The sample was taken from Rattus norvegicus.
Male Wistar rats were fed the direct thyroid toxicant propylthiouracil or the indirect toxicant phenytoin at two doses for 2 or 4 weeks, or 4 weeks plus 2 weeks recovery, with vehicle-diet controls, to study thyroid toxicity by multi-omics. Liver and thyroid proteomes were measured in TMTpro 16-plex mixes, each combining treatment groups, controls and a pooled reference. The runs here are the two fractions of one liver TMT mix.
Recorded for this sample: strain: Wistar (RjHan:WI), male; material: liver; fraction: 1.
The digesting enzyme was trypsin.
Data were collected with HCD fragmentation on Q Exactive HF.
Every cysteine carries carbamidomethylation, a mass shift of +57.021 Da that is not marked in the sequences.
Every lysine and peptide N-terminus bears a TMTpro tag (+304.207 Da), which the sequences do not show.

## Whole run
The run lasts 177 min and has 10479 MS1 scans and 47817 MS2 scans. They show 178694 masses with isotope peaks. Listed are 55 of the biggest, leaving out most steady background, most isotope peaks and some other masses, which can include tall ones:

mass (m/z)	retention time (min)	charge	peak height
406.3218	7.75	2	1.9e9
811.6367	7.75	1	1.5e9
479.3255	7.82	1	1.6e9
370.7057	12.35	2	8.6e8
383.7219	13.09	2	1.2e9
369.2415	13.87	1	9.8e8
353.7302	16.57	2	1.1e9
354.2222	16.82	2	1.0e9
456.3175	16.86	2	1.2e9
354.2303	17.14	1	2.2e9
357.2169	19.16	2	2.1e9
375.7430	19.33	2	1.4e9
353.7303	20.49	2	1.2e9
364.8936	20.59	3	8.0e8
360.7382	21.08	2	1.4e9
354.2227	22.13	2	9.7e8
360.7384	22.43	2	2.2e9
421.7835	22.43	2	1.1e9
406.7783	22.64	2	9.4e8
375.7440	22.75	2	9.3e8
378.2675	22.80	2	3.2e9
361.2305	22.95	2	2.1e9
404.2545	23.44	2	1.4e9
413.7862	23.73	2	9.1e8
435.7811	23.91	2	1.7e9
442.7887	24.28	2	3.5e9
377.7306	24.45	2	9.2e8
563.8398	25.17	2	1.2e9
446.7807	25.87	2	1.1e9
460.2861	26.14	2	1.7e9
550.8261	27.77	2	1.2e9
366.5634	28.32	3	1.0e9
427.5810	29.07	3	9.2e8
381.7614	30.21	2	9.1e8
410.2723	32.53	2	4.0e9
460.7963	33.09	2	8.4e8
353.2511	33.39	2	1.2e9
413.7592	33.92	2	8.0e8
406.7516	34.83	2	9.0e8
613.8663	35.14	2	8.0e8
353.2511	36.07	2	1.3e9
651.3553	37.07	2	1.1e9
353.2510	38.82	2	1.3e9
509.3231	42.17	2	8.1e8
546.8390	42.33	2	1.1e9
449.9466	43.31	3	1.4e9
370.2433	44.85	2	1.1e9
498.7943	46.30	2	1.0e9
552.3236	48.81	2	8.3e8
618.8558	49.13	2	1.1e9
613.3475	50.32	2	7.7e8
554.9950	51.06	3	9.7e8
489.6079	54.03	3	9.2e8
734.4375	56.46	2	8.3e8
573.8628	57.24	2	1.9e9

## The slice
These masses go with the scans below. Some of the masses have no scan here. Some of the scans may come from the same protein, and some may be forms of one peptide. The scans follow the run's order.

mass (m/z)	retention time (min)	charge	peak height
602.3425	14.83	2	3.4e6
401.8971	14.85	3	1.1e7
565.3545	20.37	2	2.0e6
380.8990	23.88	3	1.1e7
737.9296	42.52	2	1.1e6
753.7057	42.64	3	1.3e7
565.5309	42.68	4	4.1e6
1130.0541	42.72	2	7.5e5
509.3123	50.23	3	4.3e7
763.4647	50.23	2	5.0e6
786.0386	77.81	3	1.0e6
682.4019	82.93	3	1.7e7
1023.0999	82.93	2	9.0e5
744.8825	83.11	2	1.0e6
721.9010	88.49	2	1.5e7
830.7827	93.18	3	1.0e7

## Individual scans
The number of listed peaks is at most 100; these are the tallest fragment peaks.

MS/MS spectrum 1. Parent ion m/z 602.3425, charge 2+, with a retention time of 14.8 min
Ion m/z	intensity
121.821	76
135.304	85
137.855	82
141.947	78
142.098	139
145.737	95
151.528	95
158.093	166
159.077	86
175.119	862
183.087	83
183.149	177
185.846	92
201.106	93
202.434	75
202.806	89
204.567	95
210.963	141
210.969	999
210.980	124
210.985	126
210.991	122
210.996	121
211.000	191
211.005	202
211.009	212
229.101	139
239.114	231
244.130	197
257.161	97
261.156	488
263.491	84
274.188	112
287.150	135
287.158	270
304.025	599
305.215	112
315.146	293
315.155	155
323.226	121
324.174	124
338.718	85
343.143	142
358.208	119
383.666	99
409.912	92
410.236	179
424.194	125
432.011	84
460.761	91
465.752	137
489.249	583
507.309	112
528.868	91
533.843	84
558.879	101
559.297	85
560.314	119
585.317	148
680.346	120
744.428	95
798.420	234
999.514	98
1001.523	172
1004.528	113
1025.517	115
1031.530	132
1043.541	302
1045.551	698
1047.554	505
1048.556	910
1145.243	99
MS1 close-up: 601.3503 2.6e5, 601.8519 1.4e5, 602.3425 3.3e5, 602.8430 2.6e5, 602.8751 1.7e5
Peptide call: TTHTGQVR
Confidence: very likely
Fragment assignments: 158.09 is y1-NH3+ | 175.12 is y1+ | 257.16 is y2-NH3+ | 274.19 is y2+ | 305.22 is intact tag | 465.75 is b6++ | 507.31 is b2+ | 560.31 is y5+ | 680.35 is y6-NH3+ | 798.42 is y7+

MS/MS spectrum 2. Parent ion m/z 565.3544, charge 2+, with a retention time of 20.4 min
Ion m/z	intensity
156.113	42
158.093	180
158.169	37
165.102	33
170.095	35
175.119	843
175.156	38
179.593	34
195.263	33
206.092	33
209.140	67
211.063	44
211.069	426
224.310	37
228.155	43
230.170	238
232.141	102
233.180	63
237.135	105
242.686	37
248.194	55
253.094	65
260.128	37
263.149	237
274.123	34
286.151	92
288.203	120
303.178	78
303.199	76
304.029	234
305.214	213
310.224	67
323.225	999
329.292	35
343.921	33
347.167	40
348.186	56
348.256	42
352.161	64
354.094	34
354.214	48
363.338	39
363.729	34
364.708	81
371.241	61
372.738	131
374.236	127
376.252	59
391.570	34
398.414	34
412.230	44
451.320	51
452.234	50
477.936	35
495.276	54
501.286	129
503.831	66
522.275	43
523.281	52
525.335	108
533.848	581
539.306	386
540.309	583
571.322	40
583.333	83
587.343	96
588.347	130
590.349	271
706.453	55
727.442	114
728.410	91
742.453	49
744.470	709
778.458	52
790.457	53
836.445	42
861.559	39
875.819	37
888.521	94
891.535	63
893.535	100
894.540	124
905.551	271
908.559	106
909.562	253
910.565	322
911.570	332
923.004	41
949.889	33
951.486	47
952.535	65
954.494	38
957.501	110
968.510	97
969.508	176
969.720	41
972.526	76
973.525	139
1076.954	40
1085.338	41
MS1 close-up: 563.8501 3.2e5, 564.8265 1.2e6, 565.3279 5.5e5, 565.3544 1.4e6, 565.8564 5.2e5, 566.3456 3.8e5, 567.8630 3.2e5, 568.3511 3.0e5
Peptide call: none found

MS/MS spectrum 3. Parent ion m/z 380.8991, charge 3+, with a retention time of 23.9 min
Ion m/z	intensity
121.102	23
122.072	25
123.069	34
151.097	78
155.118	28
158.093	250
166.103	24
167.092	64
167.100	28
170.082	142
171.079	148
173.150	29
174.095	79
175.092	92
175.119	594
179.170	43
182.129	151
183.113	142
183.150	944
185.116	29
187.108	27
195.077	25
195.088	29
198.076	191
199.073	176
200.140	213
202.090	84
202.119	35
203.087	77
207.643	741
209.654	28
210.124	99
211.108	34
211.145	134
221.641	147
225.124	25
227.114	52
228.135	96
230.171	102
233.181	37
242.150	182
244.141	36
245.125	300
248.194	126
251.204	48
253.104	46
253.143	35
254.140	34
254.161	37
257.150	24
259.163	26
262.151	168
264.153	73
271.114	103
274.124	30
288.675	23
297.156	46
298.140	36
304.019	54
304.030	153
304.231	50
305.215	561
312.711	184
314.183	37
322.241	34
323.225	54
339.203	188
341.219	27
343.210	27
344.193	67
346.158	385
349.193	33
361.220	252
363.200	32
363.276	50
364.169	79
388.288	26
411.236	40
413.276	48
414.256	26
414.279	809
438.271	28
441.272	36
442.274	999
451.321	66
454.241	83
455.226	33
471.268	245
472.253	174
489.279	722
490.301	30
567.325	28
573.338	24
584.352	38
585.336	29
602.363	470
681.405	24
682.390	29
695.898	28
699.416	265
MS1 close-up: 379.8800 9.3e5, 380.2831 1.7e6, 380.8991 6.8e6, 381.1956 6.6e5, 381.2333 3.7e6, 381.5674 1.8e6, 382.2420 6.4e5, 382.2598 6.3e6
Peptide call: HPIQVSR
Confidence: near certain
Fragment assignments: 158.09 is y1-NH3+ | 175.12 is y1+ | 183.15 is int(PI-CO) | 187.11 is int(VS) | 200.14 is int(QV-CO) | 211.15 is int(PI) | 221.64 is b1++ | 228.14 is int(QV) | 242.15 is int(IQ) | 244.14 is y2-H2O+ | 245.13 is y2-NH3+ | 262.15 is y2+ | 305.22 is intact tag | 339.20 is int(PIQ) | 341.22 is int(IQV) | 343.21 is y3-H2O+ | 344.19 is y3-NH3+ | 361.22 is y3+ | 414.28 is a1+ | 438.27 is int(PIQV) | 442.27 is b1+ | 471.27 is y4-H2O+ | 472.25 is y4-NH3+ | 489.28 is y4+ | 584.35 is y5-H2O+ | 585.34 is y5-NH3+ | 602.36 is y5+ | 681.41 is y6-H2O+ | 682.39 is y6-NH3+ | 699.42 is y6+

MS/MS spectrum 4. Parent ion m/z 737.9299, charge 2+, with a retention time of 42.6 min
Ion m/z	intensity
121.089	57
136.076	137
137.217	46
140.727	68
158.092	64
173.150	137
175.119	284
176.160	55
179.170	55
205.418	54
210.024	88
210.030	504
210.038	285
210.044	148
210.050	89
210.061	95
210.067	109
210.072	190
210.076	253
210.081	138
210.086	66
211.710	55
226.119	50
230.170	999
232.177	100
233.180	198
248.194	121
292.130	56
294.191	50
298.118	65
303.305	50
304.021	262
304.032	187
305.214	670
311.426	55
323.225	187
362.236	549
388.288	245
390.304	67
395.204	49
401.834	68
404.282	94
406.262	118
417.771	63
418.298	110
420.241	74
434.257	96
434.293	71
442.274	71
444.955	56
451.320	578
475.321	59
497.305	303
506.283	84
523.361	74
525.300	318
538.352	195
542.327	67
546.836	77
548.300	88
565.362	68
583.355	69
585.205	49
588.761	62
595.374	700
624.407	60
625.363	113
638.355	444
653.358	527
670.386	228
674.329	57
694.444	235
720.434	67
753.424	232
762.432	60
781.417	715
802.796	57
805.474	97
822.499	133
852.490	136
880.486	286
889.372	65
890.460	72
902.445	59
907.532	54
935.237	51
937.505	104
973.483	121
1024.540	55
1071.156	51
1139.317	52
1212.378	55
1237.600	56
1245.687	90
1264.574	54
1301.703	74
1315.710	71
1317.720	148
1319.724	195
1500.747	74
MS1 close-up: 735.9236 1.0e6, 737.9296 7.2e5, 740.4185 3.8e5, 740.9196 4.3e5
Peptide call: GYQQVGSK
Confidence: near certain
Fragment assignments: 136.08 is immonium Y | 305.21 is intact tag | 362.24 is b1+ | 434.29 is y1-NH3+ | 451.32 is y1+ | 497.31 is a2+ | 525.30 is b2+ | 538.35 is y2+ | 595.37 is y3+ | 625.36 is a3+ | 653.36 is b3+ | 694.44 is y4+ | 753.42 is a4+ | 781.42 is b4+ | 805.47 is y5-NH3+ | 822.50 is y5+ | 852.49 is a5+ | 880.49 is b5+ | 937.51 is b6+ | 1024.54 is b7+

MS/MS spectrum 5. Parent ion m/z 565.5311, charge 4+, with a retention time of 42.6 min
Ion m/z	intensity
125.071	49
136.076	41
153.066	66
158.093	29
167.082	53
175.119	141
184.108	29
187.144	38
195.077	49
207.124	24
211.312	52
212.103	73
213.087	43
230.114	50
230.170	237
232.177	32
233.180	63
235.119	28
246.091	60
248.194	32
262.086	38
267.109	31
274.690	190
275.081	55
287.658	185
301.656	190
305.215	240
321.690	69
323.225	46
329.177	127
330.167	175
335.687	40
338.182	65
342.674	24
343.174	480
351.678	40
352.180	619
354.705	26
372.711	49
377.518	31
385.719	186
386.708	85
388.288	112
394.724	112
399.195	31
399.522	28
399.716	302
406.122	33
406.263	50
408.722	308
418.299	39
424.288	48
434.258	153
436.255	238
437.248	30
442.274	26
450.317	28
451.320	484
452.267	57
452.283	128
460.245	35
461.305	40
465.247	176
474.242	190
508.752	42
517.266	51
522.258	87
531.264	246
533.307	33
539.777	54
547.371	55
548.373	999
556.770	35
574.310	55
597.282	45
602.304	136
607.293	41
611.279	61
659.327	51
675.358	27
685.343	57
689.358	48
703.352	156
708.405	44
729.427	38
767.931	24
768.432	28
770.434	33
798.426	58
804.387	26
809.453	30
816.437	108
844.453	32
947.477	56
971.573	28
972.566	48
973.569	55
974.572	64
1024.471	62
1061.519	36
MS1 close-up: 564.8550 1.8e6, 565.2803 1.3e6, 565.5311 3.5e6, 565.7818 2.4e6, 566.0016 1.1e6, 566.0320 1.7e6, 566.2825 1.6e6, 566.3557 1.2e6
Peptide call: CHTIMNCTQTCPK
Confidence: near certain
Fragment assignments: 212.10 is int(TQ-H2O) | 230.11 is int(TQ) | 246.09 is int(MN) | 262.09 is int(CT) | 274.69 is y2++ | 275.08 is int(NC) | 301.66 is b2++ | 305.22 is intact tag | 343.17 is b3-H2O++ | 352.18 is b3++ | 354.71 is y3++ | 399.72 is b4-H2O++ | 406.12 is int(MNC) | 408.72 is b4++ | 437.25 is a1+ | 451.32 is y1+ | 465.25 is b1+ | 474.24 is b5++ | 522.26 is b6-H2O++ | 531.26 is b6++ | 548.37 is y2+ | 574.31 is a2+ | 602.30 is b2+ | 611.28 is b7++ | 675.36 is a3+ | 685.34 is b3-H2O+ | 703.35 is b3+ | 708.41 is y3+ | 798.43 is b4-H2O+ | 809.45 is y4+ | 816.44 is b4+ | 947.48 is b5+ | 1061.52 is b6+

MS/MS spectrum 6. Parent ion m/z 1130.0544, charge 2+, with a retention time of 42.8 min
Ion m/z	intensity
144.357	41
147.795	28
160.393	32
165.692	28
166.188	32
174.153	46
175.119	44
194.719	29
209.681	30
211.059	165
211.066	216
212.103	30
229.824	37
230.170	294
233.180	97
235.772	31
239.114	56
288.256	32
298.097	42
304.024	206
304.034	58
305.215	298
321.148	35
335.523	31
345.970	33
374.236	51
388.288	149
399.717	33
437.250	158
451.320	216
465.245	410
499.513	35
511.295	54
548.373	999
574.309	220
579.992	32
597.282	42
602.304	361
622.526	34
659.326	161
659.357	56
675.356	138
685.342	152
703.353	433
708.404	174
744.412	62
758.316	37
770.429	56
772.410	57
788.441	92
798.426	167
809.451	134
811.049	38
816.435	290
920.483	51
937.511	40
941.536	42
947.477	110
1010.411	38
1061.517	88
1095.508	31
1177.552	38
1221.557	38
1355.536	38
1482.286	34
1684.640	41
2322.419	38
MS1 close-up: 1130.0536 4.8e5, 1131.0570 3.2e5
Same neutral mass as scan 5, at another charge and at about the same time. The peaks in common include that scan's b3+, b4+, b5+, b6+, y1+, y2+, y3+ and y4+.
Peptide call: CHTIMNCTQTCPK
Confidence: near certain
Fragment assignments: 239.11 is int(HT) | 305.22 is intact tag | 437.25 is a1+ | 451.32 is y1+ | 465.25 is b1+ | 548.37 is y2+ | 574.31 is a2+ | 602.30 is b2+ | 675.36 is a3+ | 685.34 is b3-H2O+ | 703.35 is b3+ | 708.40 is y3+ | 788.44 is a4+ | 798.43 is b4-H2O+ | 809.45 is y4+ | 816.44 is b4+ | 920.48 is y5-NH3+ | 937.51 is y5+ | 947.48 is b5+ | 1061.52 is b6+ | 1221.56 is b7+

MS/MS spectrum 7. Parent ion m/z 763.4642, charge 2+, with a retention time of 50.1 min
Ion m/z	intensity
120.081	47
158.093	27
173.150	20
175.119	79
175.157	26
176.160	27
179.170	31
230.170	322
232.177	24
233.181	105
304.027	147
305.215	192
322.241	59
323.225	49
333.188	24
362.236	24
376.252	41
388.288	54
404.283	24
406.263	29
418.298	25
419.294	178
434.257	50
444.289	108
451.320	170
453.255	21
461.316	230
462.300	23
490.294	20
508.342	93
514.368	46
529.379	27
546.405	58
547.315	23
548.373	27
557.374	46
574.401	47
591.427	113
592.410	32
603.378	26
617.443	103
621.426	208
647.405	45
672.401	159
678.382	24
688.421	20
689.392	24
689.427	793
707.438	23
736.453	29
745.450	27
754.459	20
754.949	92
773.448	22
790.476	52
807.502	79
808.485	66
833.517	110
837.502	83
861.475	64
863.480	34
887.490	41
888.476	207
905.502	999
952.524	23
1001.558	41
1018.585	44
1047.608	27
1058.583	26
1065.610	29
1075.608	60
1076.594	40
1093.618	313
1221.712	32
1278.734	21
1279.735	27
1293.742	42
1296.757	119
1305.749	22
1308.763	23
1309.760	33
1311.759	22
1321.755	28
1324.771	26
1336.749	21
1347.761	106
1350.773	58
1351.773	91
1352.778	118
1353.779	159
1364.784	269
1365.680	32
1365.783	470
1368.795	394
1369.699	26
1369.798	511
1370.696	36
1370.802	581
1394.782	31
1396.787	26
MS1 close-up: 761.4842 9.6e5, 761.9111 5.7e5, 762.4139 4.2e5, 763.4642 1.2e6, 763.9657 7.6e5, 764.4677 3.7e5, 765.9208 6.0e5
Peptide call: RIDTDLGK
Confidence: near certain
Fragment assignments: 305.22 is intact tag | 451.32 is y1+ | 453.26 is b5++ | 461.32 is b1+ | 508.34 is y2+ | 546.41 is a2+ | 557.37 is b2-NH3+ | 574.40 is b2+ | 621.43 is y3+ | 672.40 is b3-NH3+ | 689.43 is b3+ | 736.45 is y4+ | 754.46 is parent-H2O++ | 754.95 is parent-NH3++ | 773.45 is b4-NH3+ | 790.48 is b4+ | 837.50 is y5+ | 887.49 is b5-H2O+ | 888.48 is b5-NH3+ | 905.50 is b5+ | 952.52 is y6+ | 1001.56 is b6-NH3+ | 1018.59 is b6+ | 1047.61 is y7-H2O+ | 1058.58 is b7-NH3+ | 1065.61 is y7+ | 1075.61 is b7+

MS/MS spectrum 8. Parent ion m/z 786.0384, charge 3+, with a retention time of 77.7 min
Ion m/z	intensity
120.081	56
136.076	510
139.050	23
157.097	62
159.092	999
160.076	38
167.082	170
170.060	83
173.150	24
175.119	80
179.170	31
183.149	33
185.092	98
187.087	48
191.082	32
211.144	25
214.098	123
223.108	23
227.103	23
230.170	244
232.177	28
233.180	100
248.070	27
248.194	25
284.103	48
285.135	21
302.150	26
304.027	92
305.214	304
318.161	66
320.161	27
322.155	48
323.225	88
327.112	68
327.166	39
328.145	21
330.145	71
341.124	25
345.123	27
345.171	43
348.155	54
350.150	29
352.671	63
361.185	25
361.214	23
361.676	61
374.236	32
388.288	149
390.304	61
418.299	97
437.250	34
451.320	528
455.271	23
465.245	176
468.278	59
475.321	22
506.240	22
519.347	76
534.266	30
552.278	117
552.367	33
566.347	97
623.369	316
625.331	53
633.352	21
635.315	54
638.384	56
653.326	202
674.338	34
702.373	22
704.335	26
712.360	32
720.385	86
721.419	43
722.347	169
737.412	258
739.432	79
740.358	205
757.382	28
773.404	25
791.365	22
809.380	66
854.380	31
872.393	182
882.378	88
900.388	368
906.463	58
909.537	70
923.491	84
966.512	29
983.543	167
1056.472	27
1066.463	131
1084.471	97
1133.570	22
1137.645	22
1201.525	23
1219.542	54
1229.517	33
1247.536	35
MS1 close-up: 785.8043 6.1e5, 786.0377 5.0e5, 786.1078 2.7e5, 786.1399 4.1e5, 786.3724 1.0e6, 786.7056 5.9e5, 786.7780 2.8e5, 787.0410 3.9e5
Peptide call: CSTSCPSYWWNGDK
Confidence: near certain
Fragment assignments: 136.08 is immonium Y | 157.10 is int(PS-CO) | 159.09 is immonium W | 167.08 is int(PS-H2O) | 185.09 is int(PS) | 248.07 is int(SC) | 305.21 is intact tag | 322.16 is int(YW-CO) | 327.11 is int(SCP-H2O) | 330.15 is int(PSY-H2O) | 345.12 is int(SCP) | 348.16 is int(PSY) | 350.15 is int(YW) | 437.25 is a1+ | 451.32 is y1+ | 465.25 is b1+ | 534.27 is b2-H2O+ | 552.28 is b2+ | 566.35 is y2+ | 623.37 is y3+ | 625.33 is a3+ | 635.32 is b3-H2O+ | 653.33 is b3+ | 712.36 is a4+ | 720.39 is y4-NH3+ | 722.35 is b4-H2O+ | 737.41 is y4+ | 740.36 is b4+ | 872.39 is a5+ | 882.38 is b5-H2O+ | 900.39 is b5+ | 906.46 is y5-NH3+ | 923.49 is y5+ | 1056.47 is a7+ | 1066.46 is b7-H2O+ | 1084.47 is b7+ | 1219.54 is a8+ | 1229.52 is b8-H2O+ | 1247.54 is b8+

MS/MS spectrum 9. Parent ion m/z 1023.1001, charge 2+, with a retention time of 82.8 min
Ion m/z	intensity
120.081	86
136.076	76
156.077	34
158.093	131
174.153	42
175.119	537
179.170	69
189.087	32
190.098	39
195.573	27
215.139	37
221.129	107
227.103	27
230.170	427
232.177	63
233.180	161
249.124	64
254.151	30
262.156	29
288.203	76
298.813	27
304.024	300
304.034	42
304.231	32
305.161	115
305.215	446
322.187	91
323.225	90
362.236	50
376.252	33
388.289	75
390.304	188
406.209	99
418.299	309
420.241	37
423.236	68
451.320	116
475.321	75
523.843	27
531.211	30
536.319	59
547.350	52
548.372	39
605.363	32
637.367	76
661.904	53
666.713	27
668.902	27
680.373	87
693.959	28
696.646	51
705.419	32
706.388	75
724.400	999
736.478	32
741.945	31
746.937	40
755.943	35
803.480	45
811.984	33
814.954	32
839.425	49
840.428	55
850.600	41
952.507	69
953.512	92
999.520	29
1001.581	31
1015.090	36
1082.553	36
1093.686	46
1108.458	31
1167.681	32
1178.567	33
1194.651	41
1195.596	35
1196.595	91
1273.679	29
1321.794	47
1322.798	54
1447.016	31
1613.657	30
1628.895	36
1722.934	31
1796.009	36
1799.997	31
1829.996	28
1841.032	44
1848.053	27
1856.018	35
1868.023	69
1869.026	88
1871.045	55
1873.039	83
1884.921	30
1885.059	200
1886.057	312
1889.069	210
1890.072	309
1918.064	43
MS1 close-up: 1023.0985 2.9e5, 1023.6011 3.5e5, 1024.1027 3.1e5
Peptide call: IKNEIDSTLTFR
Confidence: near certain
Fragment assignments: 120.08 is immonium F | 158.09 is y1-NH3+ | 175.12 is y1+ | 305.16 is y2-NH3+ | 305.22 is intact tag | 322.19 is y2+ | 390.30 is a1+ | 406.21 is y3-NH3+ | 418.30 is b1+ | 423.24 is y3+ | 536.32 is y4+ | 637.37 is y5+ | 706.39 is y6-H2O+ | 724.40 is y6+ | 811.98 is b9++ | 839.43 is y7+ | 850.60 is b2+ | 952.51 is y8+ | 1093.69 is b4+ | 1178.57 is y10-NH3+ | 1195.60 is y10+ | 1321.79 is b6+ | 1322.80 is b6+ isotope

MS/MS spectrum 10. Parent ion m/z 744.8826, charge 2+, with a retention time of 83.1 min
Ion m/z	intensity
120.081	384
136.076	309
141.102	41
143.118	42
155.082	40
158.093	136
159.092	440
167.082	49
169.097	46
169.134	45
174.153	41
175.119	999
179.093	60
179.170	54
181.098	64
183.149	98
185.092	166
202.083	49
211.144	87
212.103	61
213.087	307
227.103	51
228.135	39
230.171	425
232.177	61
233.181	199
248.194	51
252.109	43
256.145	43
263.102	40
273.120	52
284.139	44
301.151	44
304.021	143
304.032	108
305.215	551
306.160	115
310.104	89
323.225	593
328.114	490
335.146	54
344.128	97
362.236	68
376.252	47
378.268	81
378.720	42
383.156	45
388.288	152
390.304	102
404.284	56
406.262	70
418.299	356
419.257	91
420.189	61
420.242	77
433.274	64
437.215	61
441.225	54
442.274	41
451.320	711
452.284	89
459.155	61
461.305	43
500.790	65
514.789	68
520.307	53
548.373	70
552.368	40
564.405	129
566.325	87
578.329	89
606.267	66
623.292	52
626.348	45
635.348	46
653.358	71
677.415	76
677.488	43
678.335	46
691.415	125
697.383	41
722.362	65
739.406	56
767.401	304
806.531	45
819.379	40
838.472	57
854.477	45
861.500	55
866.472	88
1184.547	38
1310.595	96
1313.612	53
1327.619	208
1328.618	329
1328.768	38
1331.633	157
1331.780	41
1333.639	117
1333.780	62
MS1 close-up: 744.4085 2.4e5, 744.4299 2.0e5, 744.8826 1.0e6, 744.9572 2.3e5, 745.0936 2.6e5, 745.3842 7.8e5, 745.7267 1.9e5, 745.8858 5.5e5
Peptide call: GGFSNVWFDR
Confidence: near certain
Fragment assignments: 120.08 is immonium F | 158.09 is y1-NH3+ | 159.09 is immonium W | 175.12 is y1+ | 273.12 is y2-NH3+ | 301.15 is int(SNV) | 305.22 is intact tag | 362.24 is b1+ | 419.26 is b2+ | 420.19 is y3-NH3+ | 437.22 is y3+ | 566.33 is b3+ | 606.27 is y4-NH3+ | 623.29 is y4+ | 635.35 is b4-H2O+ | 653.36 is b4+ | 722.36 is y5+ | 739.41 is a5+ | 767.40 is b5+ | 819.38 is y6-NH3+ | 838.47 is a6+ | 866.47 is b6+

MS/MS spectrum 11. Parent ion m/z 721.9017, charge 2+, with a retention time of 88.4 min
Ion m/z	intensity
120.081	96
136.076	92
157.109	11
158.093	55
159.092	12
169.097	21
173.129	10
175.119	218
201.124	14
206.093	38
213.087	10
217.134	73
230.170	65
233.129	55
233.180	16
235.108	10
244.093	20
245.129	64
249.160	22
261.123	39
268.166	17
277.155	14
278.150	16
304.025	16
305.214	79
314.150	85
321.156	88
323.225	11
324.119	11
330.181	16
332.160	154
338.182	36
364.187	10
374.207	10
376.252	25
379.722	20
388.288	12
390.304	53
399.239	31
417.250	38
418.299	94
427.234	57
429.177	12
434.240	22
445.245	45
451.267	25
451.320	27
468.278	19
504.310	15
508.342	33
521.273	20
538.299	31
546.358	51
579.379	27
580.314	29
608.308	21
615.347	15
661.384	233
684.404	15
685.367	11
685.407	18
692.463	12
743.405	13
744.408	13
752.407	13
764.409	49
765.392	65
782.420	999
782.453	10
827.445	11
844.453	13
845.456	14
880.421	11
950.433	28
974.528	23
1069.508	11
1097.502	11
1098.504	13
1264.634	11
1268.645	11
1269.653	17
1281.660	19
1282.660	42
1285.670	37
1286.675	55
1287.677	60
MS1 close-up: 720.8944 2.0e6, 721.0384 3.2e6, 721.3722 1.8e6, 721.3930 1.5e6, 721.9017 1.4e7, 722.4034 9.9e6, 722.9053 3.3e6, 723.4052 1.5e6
Peptide call: LQDPFSLYR
Confidence: near certain
Fragment assignments: 120.08 is immonium F | 136.08 is immonium Y | 157.11 is y1-H2O+ | 158.09 is y1-NH3+ | 173.13 is int(SL-CO) | 175.12 is y1+ | 201.12 is int(SL) | 213.09 is int(DP) | 217.13 is int(PF-CO) | 235.11 is int(FS) | 244.09 is int(QD) | 245.13 is int(PF) | 249.16 is int(LY-CO) | 277.16 is int(LY) | 305.21 is intact tag | 314.15 is int(PFS-H2O) | 321.16 is y2-NH3+ | 332.16 is int(PFS) | 338.18 is y2+ | 364.19 is int(SLY) | 390.30 is a1+ | 418.30 is b1+ | 434.24 is y3-NH3+ | 445.25 is int(PFSL) | 451.27 is y3+ | 521.27 is y4-NH3+ | 538.30 is y4+ | 546.36 is b2+ | 608.31 is int(PFSLY) | 661.38 is b3+ | 685.37 is y5+ | 764.41 is y6-H2O+ | 765.39 is y6-NH3+ | 782.42 is y6+ | 880.42 is y7-NH3+ | 974.53 is b6-H2O+

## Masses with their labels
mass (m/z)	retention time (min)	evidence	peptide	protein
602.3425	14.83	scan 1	TTHTGQVR	Ces2c
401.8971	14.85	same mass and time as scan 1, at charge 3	TTHTGQVR	Ces2c
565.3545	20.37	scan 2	unassigned	-
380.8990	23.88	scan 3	HPIQVSR	Atad3a
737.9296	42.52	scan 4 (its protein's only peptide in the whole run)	GYQQVGSK	Creld1 (rests on one peptide)
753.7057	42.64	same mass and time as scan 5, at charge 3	CHTIMNCTQTCPK	Sdhb
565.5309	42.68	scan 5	CHTIMNCTQTCPK	Sdhb
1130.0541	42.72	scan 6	CHTIMNCTQTCPK	Sdhb
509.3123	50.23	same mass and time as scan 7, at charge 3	RIDTDLGK	Sdhb
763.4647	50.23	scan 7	RIDTDLGK	Sdhb
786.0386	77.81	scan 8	CSTSCPSYWWNGDK	Sdhb
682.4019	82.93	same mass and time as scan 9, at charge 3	IKNEIDSTLTFR	Sdhb
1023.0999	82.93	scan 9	IKNEIDSTLTFR	Sdhb
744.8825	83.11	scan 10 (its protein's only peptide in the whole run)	GGFSNVWFDR	Lyplal1 (rests on one peptide)
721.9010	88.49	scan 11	LQDPFSLYR	Sdhb
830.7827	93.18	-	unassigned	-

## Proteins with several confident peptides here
- Scans 5, 6, 7, 8, 9 and 11: 5 peptides of Succinate dehydrogenase [ubiquinone] iron-sulfur subunit, mitochondrial (Sdhb, P21913). These scans cover residues 81-92, 118-125, 194-207 and 236-257 of its 282 residues.